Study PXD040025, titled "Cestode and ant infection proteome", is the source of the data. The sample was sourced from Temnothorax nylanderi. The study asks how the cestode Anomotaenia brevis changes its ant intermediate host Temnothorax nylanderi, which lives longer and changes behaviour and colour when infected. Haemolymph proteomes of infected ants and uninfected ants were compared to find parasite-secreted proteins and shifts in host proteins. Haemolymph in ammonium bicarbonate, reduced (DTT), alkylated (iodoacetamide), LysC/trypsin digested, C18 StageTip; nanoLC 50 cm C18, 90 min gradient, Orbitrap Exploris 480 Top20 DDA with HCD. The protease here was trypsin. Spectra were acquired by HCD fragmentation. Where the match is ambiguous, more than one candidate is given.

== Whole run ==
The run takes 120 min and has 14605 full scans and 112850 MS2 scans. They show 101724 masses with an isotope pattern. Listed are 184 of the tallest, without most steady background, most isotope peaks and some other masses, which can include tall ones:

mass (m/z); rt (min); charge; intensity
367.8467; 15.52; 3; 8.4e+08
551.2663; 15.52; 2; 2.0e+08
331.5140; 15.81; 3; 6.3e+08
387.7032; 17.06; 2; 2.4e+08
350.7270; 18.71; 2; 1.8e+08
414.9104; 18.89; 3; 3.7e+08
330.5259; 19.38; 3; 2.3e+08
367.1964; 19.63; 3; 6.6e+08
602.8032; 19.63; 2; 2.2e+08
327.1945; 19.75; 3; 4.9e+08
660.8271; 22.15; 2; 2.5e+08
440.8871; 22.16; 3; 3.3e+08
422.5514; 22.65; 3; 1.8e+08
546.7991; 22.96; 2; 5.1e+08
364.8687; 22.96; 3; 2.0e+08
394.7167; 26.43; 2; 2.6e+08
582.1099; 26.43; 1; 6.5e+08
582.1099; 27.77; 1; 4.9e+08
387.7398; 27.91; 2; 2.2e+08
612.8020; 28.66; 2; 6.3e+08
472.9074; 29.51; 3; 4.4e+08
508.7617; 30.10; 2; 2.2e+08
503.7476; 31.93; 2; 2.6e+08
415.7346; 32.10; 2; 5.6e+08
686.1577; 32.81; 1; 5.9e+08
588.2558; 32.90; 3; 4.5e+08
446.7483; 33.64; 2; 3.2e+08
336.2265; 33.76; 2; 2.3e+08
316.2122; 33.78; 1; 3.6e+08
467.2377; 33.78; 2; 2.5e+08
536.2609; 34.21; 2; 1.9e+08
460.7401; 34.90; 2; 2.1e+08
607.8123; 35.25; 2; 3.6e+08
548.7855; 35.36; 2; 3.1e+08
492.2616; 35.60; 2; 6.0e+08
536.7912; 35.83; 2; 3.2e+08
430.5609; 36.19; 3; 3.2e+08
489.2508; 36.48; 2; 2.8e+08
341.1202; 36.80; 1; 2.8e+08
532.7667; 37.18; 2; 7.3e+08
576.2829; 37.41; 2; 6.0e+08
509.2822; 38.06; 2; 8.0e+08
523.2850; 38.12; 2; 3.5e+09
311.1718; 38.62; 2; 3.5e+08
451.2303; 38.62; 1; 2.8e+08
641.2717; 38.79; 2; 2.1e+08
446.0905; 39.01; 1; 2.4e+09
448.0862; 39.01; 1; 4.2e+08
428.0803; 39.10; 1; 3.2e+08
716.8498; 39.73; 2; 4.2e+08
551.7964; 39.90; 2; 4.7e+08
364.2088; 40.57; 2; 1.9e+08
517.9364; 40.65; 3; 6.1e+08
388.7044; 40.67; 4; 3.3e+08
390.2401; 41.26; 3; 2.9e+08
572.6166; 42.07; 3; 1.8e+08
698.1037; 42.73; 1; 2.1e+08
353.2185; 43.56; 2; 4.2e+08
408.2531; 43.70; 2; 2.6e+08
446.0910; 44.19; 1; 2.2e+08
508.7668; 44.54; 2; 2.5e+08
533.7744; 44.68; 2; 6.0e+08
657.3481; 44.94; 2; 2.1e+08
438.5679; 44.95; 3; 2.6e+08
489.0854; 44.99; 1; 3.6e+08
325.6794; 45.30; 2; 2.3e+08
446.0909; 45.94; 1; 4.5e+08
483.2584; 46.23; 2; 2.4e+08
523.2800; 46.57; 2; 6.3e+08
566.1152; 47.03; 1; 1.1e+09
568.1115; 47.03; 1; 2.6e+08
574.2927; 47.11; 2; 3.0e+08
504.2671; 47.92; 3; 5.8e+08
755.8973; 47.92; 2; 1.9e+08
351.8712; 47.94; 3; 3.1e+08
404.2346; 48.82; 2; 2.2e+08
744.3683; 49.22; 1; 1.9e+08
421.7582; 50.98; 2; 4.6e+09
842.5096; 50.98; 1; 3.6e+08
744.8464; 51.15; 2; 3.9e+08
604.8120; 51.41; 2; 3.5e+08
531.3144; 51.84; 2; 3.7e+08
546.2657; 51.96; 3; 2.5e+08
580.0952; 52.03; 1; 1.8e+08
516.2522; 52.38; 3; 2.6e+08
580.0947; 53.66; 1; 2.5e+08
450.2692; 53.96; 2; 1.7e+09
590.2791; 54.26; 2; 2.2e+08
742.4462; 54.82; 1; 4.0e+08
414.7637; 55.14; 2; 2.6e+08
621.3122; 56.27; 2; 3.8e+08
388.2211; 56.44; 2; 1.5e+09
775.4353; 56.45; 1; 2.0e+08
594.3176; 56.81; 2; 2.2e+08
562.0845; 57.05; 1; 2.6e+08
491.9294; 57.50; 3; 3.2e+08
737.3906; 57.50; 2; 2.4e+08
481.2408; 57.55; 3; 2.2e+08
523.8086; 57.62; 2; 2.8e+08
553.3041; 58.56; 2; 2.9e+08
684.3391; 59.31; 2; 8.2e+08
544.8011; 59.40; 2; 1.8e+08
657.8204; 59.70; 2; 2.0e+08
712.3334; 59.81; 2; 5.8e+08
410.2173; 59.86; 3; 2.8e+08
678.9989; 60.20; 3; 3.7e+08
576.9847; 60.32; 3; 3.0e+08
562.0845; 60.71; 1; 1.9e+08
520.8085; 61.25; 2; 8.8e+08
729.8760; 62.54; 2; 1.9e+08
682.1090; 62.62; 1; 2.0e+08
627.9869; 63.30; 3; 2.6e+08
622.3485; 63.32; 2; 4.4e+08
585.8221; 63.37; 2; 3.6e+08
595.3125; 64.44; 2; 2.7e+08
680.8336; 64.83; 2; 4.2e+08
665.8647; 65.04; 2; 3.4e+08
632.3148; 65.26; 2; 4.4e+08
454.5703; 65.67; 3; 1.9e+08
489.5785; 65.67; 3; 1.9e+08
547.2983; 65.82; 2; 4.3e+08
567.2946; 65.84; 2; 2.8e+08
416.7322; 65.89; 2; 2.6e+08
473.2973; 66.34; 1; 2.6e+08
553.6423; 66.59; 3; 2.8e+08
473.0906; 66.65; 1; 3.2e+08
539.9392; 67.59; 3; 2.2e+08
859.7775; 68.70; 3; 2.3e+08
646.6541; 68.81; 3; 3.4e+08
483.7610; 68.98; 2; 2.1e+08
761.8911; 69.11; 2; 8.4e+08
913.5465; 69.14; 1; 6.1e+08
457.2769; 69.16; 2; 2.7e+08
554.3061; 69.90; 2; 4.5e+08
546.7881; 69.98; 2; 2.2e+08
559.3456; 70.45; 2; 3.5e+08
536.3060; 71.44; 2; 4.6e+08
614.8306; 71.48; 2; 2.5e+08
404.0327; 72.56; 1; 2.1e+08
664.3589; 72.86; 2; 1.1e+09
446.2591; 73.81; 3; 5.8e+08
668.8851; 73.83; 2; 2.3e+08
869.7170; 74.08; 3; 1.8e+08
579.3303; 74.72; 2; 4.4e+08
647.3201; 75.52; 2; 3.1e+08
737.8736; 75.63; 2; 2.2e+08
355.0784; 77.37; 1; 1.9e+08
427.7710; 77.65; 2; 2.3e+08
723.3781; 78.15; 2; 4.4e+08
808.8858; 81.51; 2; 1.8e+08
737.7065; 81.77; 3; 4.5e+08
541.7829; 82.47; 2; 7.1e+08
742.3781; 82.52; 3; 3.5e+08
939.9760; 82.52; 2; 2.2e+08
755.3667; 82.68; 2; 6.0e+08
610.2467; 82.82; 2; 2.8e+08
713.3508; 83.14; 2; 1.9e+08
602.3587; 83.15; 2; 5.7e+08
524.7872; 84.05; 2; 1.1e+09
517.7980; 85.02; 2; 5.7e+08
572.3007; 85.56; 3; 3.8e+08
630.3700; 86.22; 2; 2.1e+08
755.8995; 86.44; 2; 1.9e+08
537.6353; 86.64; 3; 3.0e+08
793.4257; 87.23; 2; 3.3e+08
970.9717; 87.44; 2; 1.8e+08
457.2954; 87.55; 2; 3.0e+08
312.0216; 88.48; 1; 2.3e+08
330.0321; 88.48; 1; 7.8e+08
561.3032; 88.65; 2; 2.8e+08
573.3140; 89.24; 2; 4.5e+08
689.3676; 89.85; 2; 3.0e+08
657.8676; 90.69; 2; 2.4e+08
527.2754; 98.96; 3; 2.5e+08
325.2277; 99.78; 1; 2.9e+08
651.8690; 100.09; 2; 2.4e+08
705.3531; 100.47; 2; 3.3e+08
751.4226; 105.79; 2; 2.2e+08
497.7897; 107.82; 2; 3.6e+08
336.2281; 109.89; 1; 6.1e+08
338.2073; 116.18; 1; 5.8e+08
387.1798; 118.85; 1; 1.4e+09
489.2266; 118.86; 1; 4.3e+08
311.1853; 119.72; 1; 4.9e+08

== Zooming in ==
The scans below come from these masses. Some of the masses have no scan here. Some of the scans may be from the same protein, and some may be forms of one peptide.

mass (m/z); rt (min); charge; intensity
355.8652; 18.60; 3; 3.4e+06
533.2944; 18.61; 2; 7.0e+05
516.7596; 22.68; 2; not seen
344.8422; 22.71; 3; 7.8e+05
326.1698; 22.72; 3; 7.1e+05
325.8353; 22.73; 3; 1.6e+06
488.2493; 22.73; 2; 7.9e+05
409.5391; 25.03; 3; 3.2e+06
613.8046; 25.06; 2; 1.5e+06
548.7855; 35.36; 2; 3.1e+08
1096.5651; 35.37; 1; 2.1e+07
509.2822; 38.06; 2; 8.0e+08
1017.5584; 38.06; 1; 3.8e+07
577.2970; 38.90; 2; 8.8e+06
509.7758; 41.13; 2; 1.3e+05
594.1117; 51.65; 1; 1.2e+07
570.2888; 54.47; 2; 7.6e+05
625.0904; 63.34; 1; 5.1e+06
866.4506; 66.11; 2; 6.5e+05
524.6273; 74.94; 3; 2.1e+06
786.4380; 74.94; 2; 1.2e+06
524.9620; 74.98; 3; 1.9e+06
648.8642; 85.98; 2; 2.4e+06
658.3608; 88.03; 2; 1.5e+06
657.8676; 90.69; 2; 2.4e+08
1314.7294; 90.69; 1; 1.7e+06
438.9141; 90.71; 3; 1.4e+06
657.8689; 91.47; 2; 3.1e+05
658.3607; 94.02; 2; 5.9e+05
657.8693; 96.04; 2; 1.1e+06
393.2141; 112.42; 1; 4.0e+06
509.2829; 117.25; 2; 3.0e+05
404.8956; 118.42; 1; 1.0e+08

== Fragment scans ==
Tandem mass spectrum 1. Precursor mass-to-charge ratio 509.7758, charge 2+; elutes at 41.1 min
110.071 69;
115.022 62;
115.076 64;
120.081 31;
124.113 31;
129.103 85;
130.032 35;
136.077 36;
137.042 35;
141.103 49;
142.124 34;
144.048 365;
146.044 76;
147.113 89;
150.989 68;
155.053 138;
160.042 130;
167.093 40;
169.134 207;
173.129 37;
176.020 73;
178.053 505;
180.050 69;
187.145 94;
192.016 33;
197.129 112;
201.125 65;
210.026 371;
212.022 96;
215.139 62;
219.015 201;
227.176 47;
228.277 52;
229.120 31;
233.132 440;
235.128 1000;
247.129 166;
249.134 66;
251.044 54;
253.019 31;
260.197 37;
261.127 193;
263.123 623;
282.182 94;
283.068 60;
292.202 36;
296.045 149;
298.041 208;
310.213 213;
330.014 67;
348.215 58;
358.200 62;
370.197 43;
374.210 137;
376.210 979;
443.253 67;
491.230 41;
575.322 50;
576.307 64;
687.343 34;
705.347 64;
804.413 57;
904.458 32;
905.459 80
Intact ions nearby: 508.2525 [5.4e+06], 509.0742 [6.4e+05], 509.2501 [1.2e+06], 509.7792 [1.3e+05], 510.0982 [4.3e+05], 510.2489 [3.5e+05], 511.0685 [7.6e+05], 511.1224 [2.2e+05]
ID: ITVEGSGN[Deamidated]LK (likely)
From: Apolipophorins (DBV15_00558, A0A4S2KSG0, Temnothorax longispinosus), if the peptide is right
Fragment matches: 197.129 -> b2-18, 187.145 -> a2, 147.113 -> y1, 129.103 -> y1-18, 905.459 -> y9, 443.253 -> b4, 576.307 -> y6, 705.347 -> y7, 215.139 -> b2, 358.200 -> y3-17, 804.413 -> y8, 260.197 -> y2, 687.343 -> y7-18

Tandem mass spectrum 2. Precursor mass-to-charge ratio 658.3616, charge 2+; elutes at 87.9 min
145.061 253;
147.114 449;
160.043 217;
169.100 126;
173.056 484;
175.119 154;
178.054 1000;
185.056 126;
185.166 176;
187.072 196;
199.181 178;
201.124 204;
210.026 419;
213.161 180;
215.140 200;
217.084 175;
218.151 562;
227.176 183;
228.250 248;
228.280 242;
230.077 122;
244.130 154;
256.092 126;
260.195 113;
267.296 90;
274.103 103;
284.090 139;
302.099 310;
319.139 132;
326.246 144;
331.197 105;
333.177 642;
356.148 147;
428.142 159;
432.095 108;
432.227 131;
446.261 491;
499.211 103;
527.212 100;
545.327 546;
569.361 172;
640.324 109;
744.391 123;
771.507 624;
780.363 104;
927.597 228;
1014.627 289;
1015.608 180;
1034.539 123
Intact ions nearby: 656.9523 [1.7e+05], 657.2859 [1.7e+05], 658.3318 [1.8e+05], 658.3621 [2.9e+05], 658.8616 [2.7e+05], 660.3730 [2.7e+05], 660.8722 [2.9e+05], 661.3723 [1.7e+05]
ID: DGESGVLIVLN[Deamidated]AK (near certain)
From: Apolipophorins (DBV15_00558, A0A4S2KSG0, Temnothorax longispinosus)
Fragment matches: 333.177 -> y3, 771.507 -> y7, 218.151 -> y2, 545.327 -> y5, 446.261 -> y4, 173.056 -> b2, 147.114 -> y1, 302.099 -> b3, 1014.627 -> y10, 145.061 -> a2, 927.597 -> y9, 201.124 -> y2-17, 187.072 -> GE internal, 227.176 -> LI internal, 213.161 -> VL internal, 199.181 -> LI-28 internal, 185.166 -> VL-28 internal, 217.084 -> ES internal, 428.142 -> b5-18, 244.130 -> SGV internal, 326.246 -> VLI internal, 284.090 -> b3-18, 274.103 -> a3, 527.212 -> b6-18

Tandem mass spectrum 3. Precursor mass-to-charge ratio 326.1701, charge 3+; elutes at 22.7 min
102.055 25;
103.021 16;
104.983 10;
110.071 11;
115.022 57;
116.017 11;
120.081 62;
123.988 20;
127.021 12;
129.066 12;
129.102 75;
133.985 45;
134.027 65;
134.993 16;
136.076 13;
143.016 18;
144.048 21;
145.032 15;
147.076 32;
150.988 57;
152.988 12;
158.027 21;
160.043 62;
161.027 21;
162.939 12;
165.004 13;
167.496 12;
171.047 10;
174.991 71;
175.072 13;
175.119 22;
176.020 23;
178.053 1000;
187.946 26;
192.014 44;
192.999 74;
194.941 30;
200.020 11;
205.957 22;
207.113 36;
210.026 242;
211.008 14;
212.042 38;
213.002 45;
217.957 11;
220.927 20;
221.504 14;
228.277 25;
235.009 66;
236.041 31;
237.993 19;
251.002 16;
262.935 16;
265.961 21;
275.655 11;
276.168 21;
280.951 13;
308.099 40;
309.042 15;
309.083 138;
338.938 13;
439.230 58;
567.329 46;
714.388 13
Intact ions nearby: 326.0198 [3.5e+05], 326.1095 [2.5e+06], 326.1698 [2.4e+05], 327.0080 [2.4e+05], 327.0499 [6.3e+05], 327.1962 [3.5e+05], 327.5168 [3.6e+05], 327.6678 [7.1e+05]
ID: SSSFKYTR via the M+1 peak (very likely)
From: Apolipophorins (DBV15_00558, A0A4S2KSG0, Temnothorax longispinosus)
Fragment matches: 120.081 -> immonium F, 439.230 -> y3, 567.329 -> y4, 147.076 -> a2, 175.119 -> y1, 276.168 -> y2, 136.076 -> immonium Y, 175.072 -> b2, 714.388 -> y5, 275.655 -> y4-17^2

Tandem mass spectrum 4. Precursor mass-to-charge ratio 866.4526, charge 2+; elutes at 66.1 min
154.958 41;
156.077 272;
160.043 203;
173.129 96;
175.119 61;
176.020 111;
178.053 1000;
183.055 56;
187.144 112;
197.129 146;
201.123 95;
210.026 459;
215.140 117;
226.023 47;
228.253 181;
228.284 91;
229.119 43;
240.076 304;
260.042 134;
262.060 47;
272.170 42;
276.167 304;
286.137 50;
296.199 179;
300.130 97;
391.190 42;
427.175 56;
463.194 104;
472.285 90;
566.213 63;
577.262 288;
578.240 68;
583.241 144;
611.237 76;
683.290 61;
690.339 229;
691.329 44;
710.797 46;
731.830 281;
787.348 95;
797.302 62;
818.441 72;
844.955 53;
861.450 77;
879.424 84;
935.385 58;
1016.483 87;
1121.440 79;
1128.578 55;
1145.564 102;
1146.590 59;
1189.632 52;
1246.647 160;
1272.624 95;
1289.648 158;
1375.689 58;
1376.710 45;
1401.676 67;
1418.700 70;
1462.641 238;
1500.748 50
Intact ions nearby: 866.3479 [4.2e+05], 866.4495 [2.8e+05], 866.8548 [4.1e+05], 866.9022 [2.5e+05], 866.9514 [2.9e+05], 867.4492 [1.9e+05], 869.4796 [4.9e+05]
ID: ITVEGSGNLK[Carbamyl]IGEDTR (likely)
From: Apolipophorins (DBV15_00558, A0A4S2KSG0, Temnothorax longispinosus), if the peptide is right
Fragment matches: 276.167 -> y2, 577.262 -> y5, 690.339 -> y6, 296.199 -> b3-18, 1289.648 -> y12, 197.129 -> b2-18, 215.140 -> b2, 187.144 -> a2, 1272.624 -> y12-17, 861.450 -> y7, 1418.700 -> y13, 1401.676 -> y13-17, 175.119 -> y1, 1128.578 -> y10-17, 1500.748 -> y14-17, 391.190 -> y3

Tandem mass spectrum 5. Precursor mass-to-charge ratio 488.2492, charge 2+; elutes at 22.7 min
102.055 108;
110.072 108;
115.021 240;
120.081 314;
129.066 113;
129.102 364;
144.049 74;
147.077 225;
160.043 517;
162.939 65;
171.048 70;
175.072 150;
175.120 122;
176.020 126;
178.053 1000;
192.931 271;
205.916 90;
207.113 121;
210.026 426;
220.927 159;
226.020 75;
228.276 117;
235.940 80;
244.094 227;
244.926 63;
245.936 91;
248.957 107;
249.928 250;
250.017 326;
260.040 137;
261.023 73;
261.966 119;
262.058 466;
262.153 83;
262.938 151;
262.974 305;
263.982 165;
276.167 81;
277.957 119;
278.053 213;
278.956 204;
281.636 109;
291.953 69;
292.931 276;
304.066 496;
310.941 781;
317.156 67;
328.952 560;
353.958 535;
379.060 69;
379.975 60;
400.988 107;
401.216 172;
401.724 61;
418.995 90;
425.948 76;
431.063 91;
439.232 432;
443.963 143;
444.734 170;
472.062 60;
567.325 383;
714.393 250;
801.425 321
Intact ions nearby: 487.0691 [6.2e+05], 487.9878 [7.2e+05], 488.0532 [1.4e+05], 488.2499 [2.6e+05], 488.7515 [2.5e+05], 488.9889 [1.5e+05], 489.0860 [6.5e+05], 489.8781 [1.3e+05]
ID: SSSFKYTR (near certain)
From: Apolipophorins (DBV15_00558, A0A4S2KSG0, Temnothorax longispinosus)
Fragment matches: 439.232 -> y3, 567.325 -> y4, 801.425 -> y6, 120.081 -> immonium F, 714.393 -> y5, 244.094 -> b3-18, 147.077 -> a2, 401.216 -> y6^2, 444.734 -> y7^2, 175.072 -> b2, 175.120 -> y1, 276.167 -> y2

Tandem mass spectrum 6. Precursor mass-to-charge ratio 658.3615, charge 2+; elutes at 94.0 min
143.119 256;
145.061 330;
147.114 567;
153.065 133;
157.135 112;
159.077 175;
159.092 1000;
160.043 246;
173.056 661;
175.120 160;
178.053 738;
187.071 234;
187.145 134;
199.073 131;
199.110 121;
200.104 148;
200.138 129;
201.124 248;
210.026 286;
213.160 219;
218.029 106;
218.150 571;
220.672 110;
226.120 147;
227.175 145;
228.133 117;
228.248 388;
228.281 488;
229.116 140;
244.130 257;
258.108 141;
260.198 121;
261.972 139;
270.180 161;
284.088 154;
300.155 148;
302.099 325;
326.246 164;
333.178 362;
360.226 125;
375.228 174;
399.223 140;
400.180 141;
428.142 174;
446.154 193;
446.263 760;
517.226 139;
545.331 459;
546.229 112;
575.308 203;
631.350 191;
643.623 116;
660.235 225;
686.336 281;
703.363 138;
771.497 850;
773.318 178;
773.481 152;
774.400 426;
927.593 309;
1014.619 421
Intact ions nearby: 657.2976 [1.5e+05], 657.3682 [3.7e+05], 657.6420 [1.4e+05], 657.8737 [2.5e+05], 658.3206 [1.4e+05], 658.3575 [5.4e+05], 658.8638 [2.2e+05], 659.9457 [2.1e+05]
The same precursor as scan 2, but 6 min later. The peaks in common include that scan's y1, y2, y3, y4, y5, y7, y9 and y10.
ID: DGESGVLIVLN[Deamidated]AK (near certain)
From: Apolipophorins (DBV15_00558, A0A4S2KSG0, Temnothorax longispinosus)
Fragment matches: 771.497 -> y7, 446.263 -> y4, 173.056 -> b2, 218.150 -> y2, 147.114 -> y1, 545.331 -> y5, 1014.619 -> y10, 333.178 -> y3, 145.061 -> a2, 302.099 -> b3, 927.593 -> y9, 244.130 -> SGV internal, 201.124 -> y2-17, 446.154 -> b5, 428.142 -> b5-18, 326.246 -> VLI internal, 270.180 -> GVL internal, 284.088 -> b3-18, 300.155 -> LN[Deamidated]A internal, 226.120 -> SGV-18 internal, 399.223 -> VLN[Deamidated]A internal, 200.138 -> y2-18

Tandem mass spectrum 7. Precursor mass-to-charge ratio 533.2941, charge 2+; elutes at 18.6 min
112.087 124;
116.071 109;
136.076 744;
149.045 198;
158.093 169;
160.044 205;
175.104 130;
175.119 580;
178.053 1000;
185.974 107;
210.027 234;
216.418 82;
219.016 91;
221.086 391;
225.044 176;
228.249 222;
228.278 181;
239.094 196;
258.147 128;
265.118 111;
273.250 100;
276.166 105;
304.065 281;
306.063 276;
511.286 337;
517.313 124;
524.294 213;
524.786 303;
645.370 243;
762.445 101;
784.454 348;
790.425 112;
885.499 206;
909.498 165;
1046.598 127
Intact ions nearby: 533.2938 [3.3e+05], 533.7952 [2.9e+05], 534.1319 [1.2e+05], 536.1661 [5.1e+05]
ID: YTRQQLTR (near certain)
From: Apolipophorins (DBV15_00558, A0A4S2KSG0, Temnothorax longispinosus)
Fragment matches: 136.076 -> immonium Y, 175.119 -> y1, 784.454 -> y6-17, 524.786 -> parent-17^2, 645.370 -> y5, 524.294 -> parent-18^2, 885.499 -> y7-17, 158.093 -> y1-17, 517.313 -> y4, 112.087 -> immonium R-17, 790.425 -> b6, 265.118 -> b2, 276.166 -> y2

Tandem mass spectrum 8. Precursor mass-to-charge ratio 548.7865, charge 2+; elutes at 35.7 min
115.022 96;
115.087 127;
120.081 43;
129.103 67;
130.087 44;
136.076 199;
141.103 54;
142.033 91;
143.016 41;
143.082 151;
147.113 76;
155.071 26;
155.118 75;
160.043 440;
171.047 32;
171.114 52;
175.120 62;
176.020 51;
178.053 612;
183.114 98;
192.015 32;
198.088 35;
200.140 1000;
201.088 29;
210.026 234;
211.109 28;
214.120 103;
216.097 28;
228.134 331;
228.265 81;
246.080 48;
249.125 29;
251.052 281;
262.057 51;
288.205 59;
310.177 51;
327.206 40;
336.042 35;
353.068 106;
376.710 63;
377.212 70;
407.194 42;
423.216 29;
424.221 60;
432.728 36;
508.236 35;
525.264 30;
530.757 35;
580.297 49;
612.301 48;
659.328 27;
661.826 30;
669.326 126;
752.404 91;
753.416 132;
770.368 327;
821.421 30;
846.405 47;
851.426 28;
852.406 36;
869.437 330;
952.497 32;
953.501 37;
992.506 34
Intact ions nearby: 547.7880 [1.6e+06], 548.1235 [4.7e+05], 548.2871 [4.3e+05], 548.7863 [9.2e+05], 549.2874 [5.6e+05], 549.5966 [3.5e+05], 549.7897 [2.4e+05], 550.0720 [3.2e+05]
ID: NIVTGSTNYK (near certain)
From: Apolipophorins (DBV15_00558, A0A4S2KSG0, Temnothorax longispinosus)
Fragment matches: 200.140 -> a2, 228.134 -> b2, 869.437 -> y8, 770.368 -> y7, 136.076 -> immonium Y, 669.326 -> y6, 147.113 -> y1, 129.103 -> y1-18, 424.221 -> y3, 310.177 -> y2, 612.301 -> y5, 130.087 -> y1-17, 407.194 -> y3-17, 327.206 -> b3, 852.406 -> y8-17, 198.088 -> TN-18 internal, 508.236 -> y4-17, 525.264 -> y4, 216.097 -> TN internal, 851.426 -> y8-18, 211.109 -> b2-17

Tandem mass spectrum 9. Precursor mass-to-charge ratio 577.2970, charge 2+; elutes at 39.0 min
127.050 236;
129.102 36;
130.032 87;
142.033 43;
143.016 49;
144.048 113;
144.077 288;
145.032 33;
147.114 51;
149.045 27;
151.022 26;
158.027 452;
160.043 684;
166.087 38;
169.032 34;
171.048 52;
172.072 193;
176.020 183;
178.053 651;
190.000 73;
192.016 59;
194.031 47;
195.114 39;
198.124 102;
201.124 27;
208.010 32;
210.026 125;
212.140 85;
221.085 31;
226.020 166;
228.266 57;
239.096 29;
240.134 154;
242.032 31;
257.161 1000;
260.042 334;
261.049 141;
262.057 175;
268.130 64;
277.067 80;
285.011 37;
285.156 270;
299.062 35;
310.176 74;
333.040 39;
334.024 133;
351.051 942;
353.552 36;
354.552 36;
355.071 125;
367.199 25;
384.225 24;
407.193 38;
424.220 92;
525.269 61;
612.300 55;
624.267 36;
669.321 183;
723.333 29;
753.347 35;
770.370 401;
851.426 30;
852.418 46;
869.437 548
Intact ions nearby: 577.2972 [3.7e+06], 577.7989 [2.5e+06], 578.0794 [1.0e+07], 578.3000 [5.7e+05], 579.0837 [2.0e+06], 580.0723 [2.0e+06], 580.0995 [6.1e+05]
Against scan 8, the neutral mass is about 57.02 Da heavier. Recurring here: scan 8's y1, y2, y3, y4, y5, y6, y7 and y8. Shifted by that mass: that scan's b2 to 285.156, b3 to 384.225.
ID: [Carbamidomethyl]-NIVTGSTNYK (likely)
From: Apolipophorins (DBV15_00558, A0A4S2KSG0, Temnothorax longispinosus), if the peptide is right
Fragment matches: 257.161 -> a2, 869.437 -> y8, 770.370 -> y7, 144.077 -> a1, 285.156 -> b2, 172.072 -> b1, 669.321 -> y6, 424.220 -> y3, 310.176 -> y2, 268.130 -> b2-17, 525.269 -> y4, 612.300 -> y5, 147.114 -> y1, 852.418 -> y8-17, 407.193 -> y3-17, 129.102 -> y1-18, 753.347 -> y7-17, 851.426 -> y8-18, 367.199 -> b3-17, 384.225 -> b3

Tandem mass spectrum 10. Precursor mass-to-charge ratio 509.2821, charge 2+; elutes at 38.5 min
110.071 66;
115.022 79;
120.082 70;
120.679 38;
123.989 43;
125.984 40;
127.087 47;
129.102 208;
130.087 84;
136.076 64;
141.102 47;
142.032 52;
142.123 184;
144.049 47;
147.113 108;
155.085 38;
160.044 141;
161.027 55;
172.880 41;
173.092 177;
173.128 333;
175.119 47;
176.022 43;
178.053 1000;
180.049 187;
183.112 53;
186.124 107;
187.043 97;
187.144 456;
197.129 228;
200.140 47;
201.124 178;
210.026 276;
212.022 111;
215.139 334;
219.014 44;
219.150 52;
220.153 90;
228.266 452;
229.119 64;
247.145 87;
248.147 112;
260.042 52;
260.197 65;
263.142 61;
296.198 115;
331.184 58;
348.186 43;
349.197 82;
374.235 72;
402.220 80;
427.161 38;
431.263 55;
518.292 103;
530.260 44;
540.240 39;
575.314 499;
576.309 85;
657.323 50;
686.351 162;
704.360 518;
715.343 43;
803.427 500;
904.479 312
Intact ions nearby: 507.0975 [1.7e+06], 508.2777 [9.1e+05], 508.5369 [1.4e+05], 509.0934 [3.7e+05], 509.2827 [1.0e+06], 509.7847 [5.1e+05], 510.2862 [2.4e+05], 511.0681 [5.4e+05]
ID: ITVEGSGNLK (near certain)
From: Apolipophorins (DBV15_00558, A0A4S2KSG0, Temnothorax longispinosus)
Fragment matches: 704.360 -> y7, 803.427 -> y8, 575.314 -> y6, 187.144 -> a2, 215.139 -> b2, 173.128 -> TV-28 internal, 904.479 -> y9, 197.129 -> b2-18, 129.102 -> y1-18, 201.124 -> TV internal, 686.351 -> y7-18, 296.198 -> b3-18, 147.113 -> y1, 518.292 -> y5, 130.087 -> y1-17, 402.220 -> y8^2, 374.235 -> y3, 260.197 -> y2, 229.119 -> VE internal, 431.263 -> y4, 183.112 -> TV-18 internal

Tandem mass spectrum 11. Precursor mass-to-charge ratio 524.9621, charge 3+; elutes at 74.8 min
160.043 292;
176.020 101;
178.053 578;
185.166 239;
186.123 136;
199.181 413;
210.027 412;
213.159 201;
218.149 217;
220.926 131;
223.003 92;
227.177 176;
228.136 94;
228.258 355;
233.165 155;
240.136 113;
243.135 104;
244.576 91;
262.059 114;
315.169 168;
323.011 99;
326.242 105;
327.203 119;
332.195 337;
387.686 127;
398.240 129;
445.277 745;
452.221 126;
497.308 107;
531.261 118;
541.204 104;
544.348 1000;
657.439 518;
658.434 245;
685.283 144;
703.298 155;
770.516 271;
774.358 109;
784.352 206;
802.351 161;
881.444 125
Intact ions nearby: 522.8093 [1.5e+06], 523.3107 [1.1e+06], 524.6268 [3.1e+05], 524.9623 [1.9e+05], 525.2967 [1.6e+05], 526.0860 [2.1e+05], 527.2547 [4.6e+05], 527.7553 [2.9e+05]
ID: EKDGESGVLIVLNAK via the M+1 peak (near certain)
From: Apolipophorins (DBV15_00558, A0A4S2KSG0, Temnothorax longispinosus)
Fragment matches: 544.348 -> y5, 445.277 -> y4, 657.439 -> y6, 199.181 -> LI-28 internal, 332.195 -> y3, 770.516 -> y7, 185.166 -> VL-28 internal, 218.149 -> y2, 784.352 -> b8-18, 213.159 -> VL internal, 227.177 -> LI internal, 315.169 -> y3-17, 802.351 -> b8, 703.298 -> b7, 685.283 -> b7-18, 398.240 -> VLNA internal, 327.203 -> VLN internal, 240.136 -> b2-18, 228.136 -> LN internal

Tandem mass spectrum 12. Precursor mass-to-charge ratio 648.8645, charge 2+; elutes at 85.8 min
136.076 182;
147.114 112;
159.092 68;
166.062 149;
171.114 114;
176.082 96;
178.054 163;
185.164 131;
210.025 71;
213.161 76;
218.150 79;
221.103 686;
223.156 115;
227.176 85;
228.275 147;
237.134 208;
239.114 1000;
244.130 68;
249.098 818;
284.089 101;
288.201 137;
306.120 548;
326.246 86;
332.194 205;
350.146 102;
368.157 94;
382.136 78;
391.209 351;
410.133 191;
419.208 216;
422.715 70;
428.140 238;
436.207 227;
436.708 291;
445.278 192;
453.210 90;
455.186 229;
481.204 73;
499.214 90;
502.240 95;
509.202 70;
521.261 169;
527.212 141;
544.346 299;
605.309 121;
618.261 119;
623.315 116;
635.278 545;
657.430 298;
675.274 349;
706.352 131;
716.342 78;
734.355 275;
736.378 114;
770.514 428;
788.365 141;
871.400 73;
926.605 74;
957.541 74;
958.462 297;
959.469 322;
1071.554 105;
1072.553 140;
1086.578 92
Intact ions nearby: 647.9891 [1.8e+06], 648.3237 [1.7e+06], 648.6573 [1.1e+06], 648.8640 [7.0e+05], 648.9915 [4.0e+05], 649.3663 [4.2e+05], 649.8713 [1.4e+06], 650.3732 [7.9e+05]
ID: D[Dehydrated]GESGVLIVLNAK (toss-up); or DGE[Dehydrated]SGVLIVLNAK (long shot); or DGES[Dehydrated]GVLIVLNAK (long shot)
From: Apolipophorins (DBV15_00558, A0A4S2KSG0, Temnothorax longispinosus)
Fragment matches for the leading candidate: 770.514 -> y7, 544.346 -> y5, 657.430 -> y6, 428.140 -> b5, 332.194 -> y3, 445.278 -> y4, 410.133 -> b5-18, 527.212 -> b6, 147.114 -> y1, 284.089 -> b3, 499.214 -> a6, 218.150 -> y2, 926.605 -> y9, 509.202 -> b6-18

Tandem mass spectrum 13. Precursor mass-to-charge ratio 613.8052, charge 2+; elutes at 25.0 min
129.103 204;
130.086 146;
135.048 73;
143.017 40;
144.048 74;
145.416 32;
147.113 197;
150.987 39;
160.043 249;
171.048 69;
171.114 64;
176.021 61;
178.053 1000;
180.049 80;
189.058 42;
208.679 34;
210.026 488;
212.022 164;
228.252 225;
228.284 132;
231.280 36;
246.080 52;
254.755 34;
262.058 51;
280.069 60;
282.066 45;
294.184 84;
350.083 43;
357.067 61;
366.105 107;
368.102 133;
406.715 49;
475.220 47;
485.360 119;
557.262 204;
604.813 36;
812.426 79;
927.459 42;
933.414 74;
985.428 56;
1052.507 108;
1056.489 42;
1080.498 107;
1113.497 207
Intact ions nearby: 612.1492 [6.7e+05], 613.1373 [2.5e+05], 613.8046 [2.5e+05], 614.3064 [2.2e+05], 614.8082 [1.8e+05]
ID: IGEDTRSSSFK (near certain)
From: Apolipophorins (DBV15_00558, A0A4S2KSG0, Temnothorax longispinosus)
Fragment matches: 1113.497 -> y10, 129.103 -> y1-18, 557.262 -> y10^2, 147.113 -> y1, 130.086 -> y1-17, 1052.507 -> a10, 1080.498 -> b10, 294.184 -> y2, 812.426 -> y7, 933.414 -> b9, 171.114 -> b2, 406.715 -> y7^2, 1056.489 -> y9, 927.459 -> y8

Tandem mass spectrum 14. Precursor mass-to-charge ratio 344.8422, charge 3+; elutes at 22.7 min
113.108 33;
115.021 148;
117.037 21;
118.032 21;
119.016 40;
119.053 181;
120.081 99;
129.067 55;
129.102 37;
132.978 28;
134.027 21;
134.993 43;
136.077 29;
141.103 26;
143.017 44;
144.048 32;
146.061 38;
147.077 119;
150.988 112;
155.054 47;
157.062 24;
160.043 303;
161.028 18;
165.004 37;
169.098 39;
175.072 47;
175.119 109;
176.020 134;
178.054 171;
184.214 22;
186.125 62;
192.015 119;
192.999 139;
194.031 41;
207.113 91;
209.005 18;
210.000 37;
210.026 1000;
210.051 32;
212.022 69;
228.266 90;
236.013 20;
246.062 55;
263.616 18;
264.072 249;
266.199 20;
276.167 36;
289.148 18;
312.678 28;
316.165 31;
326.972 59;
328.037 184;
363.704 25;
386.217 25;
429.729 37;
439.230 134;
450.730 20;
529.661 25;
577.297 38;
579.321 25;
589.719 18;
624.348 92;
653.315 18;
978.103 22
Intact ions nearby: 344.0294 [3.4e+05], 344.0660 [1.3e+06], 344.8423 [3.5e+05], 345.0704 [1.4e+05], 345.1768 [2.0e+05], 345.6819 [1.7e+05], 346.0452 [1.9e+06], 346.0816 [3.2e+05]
Against scan 5, this peptide measures about 57.02 Da heavier. The peaks in common include that scan's b2, y1, y2 and y3. Moved by the same mass, divided by the ion's charge: scan 5's y4 to 624.348, y6^2 to 429.729.
ID: SSSFK[Carbamidomethyl]YTR (likely)
From: Apolipophorins (DBV15_00558, A0A4S2KSG0, Temnothorax longispinosus), if the peptide is right
Fragment matches: 439.230 -> y3, 147.077 -> a2, 175.119 -> y1, 120.081 -> immonium F, 624.348 -> y4, 175.072 -> b2, 429.729 -> y6^2, 276.167 -> y2, 136.077 -> immonium Y, 312.678 -> y4^2, 386.217 -> y5^2, 157.062 -> b2-18

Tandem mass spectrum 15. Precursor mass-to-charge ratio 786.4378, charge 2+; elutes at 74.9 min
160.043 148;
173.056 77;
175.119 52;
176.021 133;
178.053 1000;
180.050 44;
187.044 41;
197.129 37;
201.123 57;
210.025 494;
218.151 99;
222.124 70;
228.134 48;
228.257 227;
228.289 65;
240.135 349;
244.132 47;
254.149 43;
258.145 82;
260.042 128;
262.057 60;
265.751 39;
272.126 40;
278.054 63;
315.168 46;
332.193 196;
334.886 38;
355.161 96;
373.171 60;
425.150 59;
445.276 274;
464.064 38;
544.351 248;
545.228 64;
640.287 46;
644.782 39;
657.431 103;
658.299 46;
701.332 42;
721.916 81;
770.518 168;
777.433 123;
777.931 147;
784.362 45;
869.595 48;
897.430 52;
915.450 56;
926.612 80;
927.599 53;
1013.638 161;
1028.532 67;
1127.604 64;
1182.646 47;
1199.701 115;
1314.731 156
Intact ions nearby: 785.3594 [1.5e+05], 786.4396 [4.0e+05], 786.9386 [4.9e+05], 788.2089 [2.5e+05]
ID: EKDGESGVLIVLNAK (near certain)
From: Apolipophorins (DBV15_00558, A0A4S2KSG0, Temnothorax longispinosus)
Fragment matches: 240.135 -> b2-18, 445.276 -> y4, 544.351 -> y5, 332.193 -> y3, 770.518 -> y7, 1013.638 -> y10, 1314.731 -> y13, 777.931 -> parent-17^2, 777.433 -> parent-18^2, 1199.701 -> y12, 657.431 -> y6, 218.151 -> y2, 355.161 -> b3-18, 258.145 -> b2, 721.916 -> y14^2, 926.612 -> y9, 173.056 -> DG internal, 1028.532 -> b10, 1127.604 -> b11, 373.171 -> b3, 201.123 -> y2-17, 915.450 -> b9, 897.430 -> b9-18, 869.595 -> y8, 228.134 -> LN internal, 244.132 -> KD internal, 315.168 -> y3-17, 784.362 -> b8-18

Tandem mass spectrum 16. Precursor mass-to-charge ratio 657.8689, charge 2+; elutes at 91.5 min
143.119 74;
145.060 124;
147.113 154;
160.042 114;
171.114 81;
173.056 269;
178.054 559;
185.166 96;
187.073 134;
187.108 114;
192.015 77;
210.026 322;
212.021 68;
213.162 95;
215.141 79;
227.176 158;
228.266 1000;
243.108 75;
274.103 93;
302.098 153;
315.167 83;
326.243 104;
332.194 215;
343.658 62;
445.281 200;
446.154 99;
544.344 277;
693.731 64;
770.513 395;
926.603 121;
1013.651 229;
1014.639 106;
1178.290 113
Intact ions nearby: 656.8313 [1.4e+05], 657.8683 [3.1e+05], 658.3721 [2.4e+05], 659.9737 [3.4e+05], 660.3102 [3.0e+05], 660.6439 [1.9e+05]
Against scan 6, this peptide measures about 0.99 Da lighter. Recurring here: scan 6's b2, b3, b5 and y1. Shifted by that mass: scan 6's y3 to 332.194, y4 to 445.281, y5 to 544.344, y7 to 770.513, y9 to 926.603.
ID: DGESGVLIVLNAK (near certain)
From: Apolipophorins (DBV15_00558, A0A4S2KSG0, Temnothorax longispinosus)
Fragment matches: 770.513 -> y7, 544.344 -> y5, 173.056 -> b2, 1013.651 -> y10, 332.194 -> y3, 445.281 -> y4, 227.176 -> LI internal, 147.113 -> y1, 302.098 -> b3, 187.073 -> GE internal, 145.060 -> a2, 926.603 -> y9, 326.243 -> VLI internal, 446.154 -> b5, 185.166 -> VL-28 internal, 213.162 -> VL internal, 274.103 -> a3, 315.167 -> y3-17

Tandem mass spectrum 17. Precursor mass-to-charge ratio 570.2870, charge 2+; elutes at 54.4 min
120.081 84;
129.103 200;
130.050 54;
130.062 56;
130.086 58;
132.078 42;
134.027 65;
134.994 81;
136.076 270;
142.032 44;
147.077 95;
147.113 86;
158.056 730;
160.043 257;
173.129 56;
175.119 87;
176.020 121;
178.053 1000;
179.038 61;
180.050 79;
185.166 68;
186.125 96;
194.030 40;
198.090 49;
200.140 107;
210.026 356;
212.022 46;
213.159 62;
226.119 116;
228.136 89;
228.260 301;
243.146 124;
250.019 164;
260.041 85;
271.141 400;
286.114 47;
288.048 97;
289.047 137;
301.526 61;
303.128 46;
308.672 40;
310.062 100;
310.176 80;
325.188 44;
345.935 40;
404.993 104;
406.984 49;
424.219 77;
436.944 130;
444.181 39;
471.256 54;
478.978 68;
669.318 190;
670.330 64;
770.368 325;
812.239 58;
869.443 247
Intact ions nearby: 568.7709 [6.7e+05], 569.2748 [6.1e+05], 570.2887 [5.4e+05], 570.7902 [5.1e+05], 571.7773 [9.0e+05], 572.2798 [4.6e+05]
Compared with scan 8, the neutral mass is about 43.00 Da heavier. Shared peaks include that scan's y1, y2, y3, y6, y7 and y8. Moved by the same mass: that scan's b2 to 271.141.
ID: [Carbamyl]-NIVTGSTNYK (very likely)
From: Apolipophorins (DBV15_00558, A0A4S2KSG0, Temnothorax longispinosus)
Fragment matches: 158.056 -> b1, 271.141 -> b2, 770.368 -> y7, 136.076 -> immonium Y, 869.443 -> y8, 129.103 -> y1-18, 669.318 -> y6, 243.146 -> a2, 147.113 -> y1, 310.176 -> y2, 424.219 -> y3, 130.086 -> y1-17, 130.062 -> a1, 471.256 -> b4, 303.128 -> STN internal

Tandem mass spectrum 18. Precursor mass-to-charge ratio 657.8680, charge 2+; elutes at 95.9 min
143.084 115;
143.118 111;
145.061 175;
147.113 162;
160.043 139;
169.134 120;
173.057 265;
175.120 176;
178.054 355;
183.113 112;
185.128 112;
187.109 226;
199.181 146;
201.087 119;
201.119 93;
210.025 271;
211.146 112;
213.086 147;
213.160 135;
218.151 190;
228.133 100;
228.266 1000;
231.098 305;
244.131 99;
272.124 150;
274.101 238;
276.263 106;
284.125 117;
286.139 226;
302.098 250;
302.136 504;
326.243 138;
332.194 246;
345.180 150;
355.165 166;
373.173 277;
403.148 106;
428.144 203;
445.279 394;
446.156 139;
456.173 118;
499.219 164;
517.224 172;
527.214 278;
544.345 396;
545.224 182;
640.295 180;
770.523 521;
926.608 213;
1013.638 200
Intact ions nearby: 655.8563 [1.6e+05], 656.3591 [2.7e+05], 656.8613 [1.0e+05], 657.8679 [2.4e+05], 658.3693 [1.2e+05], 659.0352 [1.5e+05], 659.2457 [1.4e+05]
Same precursor as scan 16, but 4 min later. Shared peaks include that scan's b5, y1, y3, y4, y5, y7, y9 and y10.
ID: DGESGVLIVLNAK (near certain)
From: Apolipophorins (DBV15_00558, A0A4S2KSG0, Temnothorax longispinosus)
Fragment matches: 770.523 -> y7, 544.345 -> y5, 445.279 -> y4, 527.214 -> b6-18, 373.173 -> ESGV internal, 173.057 -> b2, 302.098 -> b3, 332.194 -> y3, 274.101 -> a3, 926.608 -> y9, 428.144 -> b5-18, 1013.638 -> y10, 218.151 -> y2, 545.224 -> b6, 640.295 -> b7-18, 145.061 -> a2, 517.224 -> a6, 147.113 -> y1, 446.156 -> b5, 326.243 -> VLI internal, 244.131 -> SGV internal

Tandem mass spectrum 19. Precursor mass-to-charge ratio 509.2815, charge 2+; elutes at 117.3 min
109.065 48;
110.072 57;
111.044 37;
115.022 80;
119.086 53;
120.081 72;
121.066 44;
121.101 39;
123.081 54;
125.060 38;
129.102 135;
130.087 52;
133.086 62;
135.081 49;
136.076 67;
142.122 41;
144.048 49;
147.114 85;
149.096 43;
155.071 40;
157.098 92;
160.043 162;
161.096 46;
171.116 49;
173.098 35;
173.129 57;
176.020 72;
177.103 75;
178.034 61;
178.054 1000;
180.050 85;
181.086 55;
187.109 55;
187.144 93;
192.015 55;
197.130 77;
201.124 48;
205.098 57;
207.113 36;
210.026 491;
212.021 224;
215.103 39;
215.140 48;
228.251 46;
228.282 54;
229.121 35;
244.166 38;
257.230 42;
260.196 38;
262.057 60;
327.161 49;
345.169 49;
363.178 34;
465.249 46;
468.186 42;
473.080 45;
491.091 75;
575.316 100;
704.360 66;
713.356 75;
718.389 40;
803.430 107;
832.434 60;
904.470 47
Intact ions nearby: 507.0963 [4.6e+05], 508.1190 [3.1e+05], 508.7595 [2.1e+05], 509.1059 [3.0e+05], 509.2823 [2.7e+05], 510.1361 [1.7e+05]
Same precursor as scan 10, but 79 min later. The peaks in common include scan 10's b2, y1, y2, y6, y7, y8 and y9.
ID: ITVEGSGNLK (very likely)
From: Apolipophorins (DBV15_00558, A0A4S2KSG0, Temnothorax longispinosus)
Fragment matches: 129.102 -> y1-18, 803.430 -> y8, 575.316 -> y6, 187.144 -> a2, 147.114 -> y1, 197.130 -> b2-18, 704.360 -> y7, 130.087 -> y1-17, 215.140 -> b2, 904.470 -> y9, 260.196 -> y2

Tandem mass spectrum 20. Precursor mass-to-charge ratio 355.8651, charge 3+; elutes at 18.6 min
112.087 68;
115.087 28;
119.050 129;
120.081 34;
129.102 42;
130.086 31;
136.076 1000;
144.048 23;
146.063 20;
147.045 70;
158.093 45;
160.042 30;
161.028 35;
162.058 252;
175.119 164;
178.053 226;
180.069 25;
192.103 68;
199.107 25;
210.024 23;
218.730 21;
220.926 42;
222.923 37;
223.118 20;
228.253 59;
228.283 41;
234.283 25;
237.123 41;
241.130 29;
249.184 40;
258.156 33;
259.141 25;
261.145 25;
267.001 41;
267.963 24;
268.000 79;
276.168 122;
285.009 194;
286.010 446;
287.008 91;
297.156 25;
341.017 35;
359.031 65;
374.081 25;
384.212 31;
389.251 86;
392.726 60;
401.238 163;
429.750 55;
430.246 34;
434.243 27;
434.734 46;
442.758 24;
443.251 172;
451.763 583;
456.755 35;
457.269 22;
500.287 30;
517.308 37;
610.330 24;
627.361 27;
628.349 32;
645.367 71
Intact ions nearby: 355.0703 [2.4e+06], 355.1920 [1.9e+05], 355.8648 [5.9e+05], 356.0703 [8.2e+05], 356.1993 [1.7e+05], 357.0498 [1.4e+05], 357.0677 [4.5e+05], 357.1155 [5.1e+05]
The same neutral mass as scan 7, at another charge and at about the same time. Recurring here: scan 7's y1, y2, y4 and y5.
ID: YTRQQLTR (near certain)
From: Apolipophorins (DBV15_00558, A0A4S2KSG0, Temnothorax longispinosus)
Fragment matches: 136.076 -> immonium Y, 451.763 -> y7^2, 443.251 -> y7-17^2, 175.119 -> y1, 401.238 -> y6^2, 276.168 -> y2, 389.251 -> y3, 645.367 -> y5, 112.087 -> immonium R-17, 392.726 -> y6-17^2, 158.093 -> y1-17, 237.123 -> a2, 517.308 -> y4, 258.156 -> y2-18, 500.287 -> y4-17, 627.361 -> y5-18, 259.141 -> y2-17, 442.758 -> y7-18^2

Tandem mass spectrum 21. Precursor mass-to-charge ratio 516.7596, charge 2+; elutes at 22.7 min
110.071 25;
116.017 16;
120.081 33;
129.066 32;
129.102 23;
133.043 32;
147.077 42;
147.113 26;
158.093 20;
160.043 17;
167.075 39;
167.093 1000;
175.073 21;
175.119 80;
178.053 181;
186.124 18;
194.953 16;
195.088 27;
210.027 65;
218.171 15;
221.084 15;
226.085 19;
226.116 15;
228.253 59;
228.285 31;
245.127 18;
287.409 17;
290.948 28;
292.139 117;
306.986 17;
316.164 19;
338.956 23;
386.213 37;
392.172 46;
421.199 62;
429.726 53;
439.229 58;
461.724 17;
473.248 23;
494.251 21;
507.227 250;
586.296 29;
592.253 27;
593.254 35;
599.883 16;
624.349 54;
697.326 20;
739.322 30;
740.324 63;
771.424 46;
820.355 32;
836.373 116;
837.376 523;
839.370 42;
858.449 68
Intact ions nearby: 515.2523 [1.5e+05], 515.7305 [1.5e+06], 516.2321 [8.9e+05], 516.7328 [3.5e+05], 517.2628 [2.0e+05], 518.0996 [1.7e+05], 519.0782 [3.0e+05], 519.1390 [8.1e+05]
Compared with scan 5, the neutral mass is about 57.02 Da heavier. Shared peaks include scan 5's b2, y1 and y3. Shifted by that mass, divided by the ion's charge: scan 5's y4 to 624.349, y5 to 771.424, y6 to 858.449, y6^2 to 429.726, y7^2 to 473.248.
ID: SSSFK[Carbamidomethyl]YTR (very likely)
From: Apolipophorins (DBV15_00558, A0A4S2KSG0, Temnothorax longispinosus)
Fragment matches: 175.119 -> y1, 858.449 -> y6, 740.324 -> b6-17, 439.229 -> y3, 624.349 -> y4, 429.726 -> y6^2, 771.424 -> y5, 147.077 -> a2, 386.213 -> y5^2, 120.081 -> immonium F, 473.248 -> y7^2, 175.073 -> b2, 158.093 -> y1-17

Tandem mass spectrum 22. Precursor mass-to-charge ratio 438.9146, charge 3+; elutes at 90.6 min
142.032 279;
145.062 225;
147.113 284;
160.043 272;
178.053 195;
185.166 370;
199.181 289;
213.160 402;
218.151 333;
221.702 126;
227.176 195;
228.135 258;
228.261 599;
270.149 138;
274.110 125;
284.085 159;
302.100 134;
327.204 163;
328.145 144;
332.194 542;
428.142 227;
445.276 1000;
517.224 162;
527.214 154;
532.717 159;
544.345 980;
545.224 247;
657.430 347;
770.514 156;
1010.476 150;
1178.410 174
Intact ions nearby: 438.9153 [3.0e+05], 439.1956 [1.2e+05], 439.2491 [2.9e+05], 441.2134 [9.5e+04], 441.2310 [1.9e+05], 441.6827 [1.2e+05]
Same neutral mass as scan 18, at another charge, but 5 min earlier. Shared peaks include scan 18's b3, b6, y1, y2, y3, y4, y5 and y7.
ID: DGESGVLIVLNAK (near certain)
From: Apolipophorins (DBV15_00558, A0A4S2KSG0, Temnothorax longispinosus)
Fragment matches: 445.276 -> y4, 544.345 -> y5, 332.194 -> y3, 213.160 -> VL internal, 185.166 -> VL-28 internal, 657.430 -> y6, 218.151 -> y2, 199.181 -> LI-28 internal, 147.113 -> y1, 228.135 -> LN internal, 545.224 -> b6, 428.142 -> b5-18, 145.062 -> a2, 227.176 -> LI internal, 327.204 -> VLN internal, 517.224 -> a6, 284.085 -> b3-18, 770.514 -> y7, 527.214 -> b6-18, 302.100 -> b3

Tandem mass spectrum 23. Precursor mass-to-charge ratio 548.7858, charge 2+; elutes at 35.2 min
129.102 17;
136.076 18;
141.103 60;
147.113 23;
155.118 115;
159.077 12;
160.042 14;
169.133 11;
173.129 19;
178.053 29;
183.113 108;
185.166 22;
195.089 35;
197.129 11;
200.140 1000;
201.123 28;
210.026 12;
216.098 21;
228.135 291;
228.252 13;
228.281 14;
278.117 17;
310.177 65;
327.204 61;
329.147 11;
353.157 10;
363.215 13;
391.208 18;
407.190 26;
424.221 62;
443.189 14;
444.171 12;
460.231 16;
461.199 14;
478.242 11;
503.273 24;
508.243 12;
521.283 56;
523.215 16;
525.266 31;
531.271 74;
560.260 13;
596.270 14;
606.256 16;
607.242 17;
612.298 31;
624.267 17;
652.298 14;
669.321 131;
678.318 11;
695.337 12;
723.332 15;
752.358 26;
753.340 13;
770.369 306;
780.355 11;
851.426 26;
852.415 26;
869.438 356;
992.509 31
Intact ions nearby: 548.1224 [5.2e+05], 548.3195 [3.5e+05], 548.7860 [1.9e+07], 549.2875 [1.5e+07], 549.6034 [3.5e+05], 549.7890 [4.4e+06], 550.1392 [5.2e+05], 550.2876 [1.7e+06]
Same precursor as scan 8. Shared peaks include scan 8's y1, y2, y3, y4, y5, y6, y7 and y8.
ID: NIVTGSTNYK (near certain)
From: Apolipophorins (DBV15_00558, A0A4S2KSG0, Temnothorax longispinosus)
Fragment matches: 200.140 -> a2, 869.438 -> y8, 770.369 -> y7, 228.135 -> b2, 669.321 -> y6, 183.113 -> VT-18 internal, 310.177 -> y2, 424.221 -> y3, 327.204 -> b3, 525.266 -> y4, 612.298 -> y5, 201.123 -> VT internal, 407.190 -> y3-17, 752.358 -> y7-18, 851.426 -> y8-18, 852.415 -> y8-17, 147.113 -> y1, 216.098 -> TN internal, 173.129 -> VT-28 internal, 136.076 -> immonium Y, 129.102 -> y1-18, 652.298 -> y6-17, 753.340 -> y7-17, 508.243 -> y4-17, 159.077 -> TG internal

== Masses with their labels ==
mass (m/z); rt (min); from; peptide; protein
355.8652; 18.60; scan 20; YTRQQLTR; Apolipophorins (A0A4S2KSG0)
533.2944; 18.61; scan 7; YTRQQLTR; Apolipophorins (A0A4S2KSG0)
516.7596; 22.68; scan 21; SSSFK[Carbamidomethyl]YTR; Apolipophorins (A0A4S2KSG0)
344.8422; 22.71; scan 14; SSSFK[Carbamidomethyl]YTR (uncertain); Apolipophorins (A0A4S2KSG0), if the peptide is right
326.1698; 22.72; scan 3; SSSFKYTR via the M+1 peak; Apolipophorins (A0A4S2KSG0)
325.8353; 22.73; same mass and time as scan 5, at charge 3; SSSFKYTR; Apolipophorins (A0A4S2KSG0)
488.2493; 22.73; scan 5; SSSFKYTR; Apolipophorins (A0A4S2KSG0)
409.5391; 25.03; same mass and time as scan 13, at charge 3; IGEDTRSSSFK; Apolipophorins (A0A4S2KSG0)
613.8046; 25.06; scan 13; IGEDTRSSSFK; Apolipophorins (A0A4S2KSG0)
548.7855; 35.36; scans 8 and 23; NIVTGSTNYK; Apolipophorins (A0A4S2KSG0)
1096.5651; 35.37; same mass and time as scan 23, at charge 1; NIVTGSTNYK; Apolipophorins (A0A4S2KSG0)
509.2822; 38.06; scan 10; ITVEGSGNLK; Apolipophorins (A0A4S2KSG0)
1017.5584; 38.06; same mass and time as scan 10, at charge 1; ITVEGSGNLK; Apolipophorins (A0A4S2KSG0)
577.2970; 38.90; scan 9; [Carbamidomethyl]-NIVTGSTNYK (uncertain); Apolipophorins (A0A4S2KSG0), if the peptide is right
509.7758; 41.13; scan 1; ITVEGSGN[Deamidated]LK (uncertain); Apolipophorins (A0A4S2KSG0), if the peptide is right
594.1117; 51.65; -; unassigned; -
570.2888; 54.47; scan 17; [Carbamyl]-NIVTGSTNYK; Apolipophorins (A0A4S2KSG0)
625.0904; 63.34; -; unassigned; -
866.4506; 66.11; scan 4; ITVEGSGNLK[Carbamyl]IGEDTR (uncertain); Apolipophorins (A0A4S2KSG0), if the peptide is right
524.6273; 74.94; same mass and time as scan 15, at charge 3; EKDGESGVLIVLNAK; Apolipophorins (A0A4S2KSG0)
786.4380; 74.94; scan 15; EKDGESGVLIVLNAK; Apolipophorins (A0A4S2KSG0)
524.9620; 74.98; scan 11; EKDGESGVLIVLNAK via the M+1 peak; Apolipophorins (A0A4S2KSG0)
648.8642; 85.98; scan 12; D[Dehydrated]GESGVLIVLNAK (site uncertain); Apolipophorins (A0A4S2KSG0)
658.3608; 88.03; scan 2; DGESGVLIVLN[Deamidated]AK; Apolipophorins (A0A4S2KSG0)
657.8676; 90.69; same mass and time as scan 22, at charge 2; DGESGVLIVLNAK; Apolipophorins (A0A4S2KSG0)
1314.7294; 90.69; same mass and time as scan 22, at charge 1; DGESGVLIVLNAK; Apolipophorins (A0A4S2KSG0)
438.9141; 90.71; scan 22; DGESGVLIVLNAK; Apolipophorins (A0A4S2KSG0)
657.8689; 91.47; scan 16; DGESGVLIVLNAK; Apolipophorins (A0A4S2KSG0)
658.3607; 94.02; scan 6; DGESGVLIVLN[Deamidated]AK; Apolipophorins (A0A4S2KSG0)
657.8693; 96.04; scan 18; DGESGVLIVLNAK; Apolipophorins (A0A4S2KSG0)
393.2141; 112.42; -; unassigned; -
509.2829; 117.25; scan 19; ITVEGSGNLK; Apolipophorins (A0A4S2KSG0)
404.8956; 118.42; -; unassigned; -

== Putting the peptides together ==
- Scans 2, 3, 5, 6, 7, 8, 10, 11, 12, 13, 15, 16, 17, 18, 19, 20, 21, 22 and 23: 7 peptides of Apolipophorins (DBV15_00558, A0A4S2KSG0, Temnothorax longispinosus). These scans cover residues 2034-2043 and 2051-2094 of its 3437 residues. Scans 1, 4, 9 and 14 may belong here too.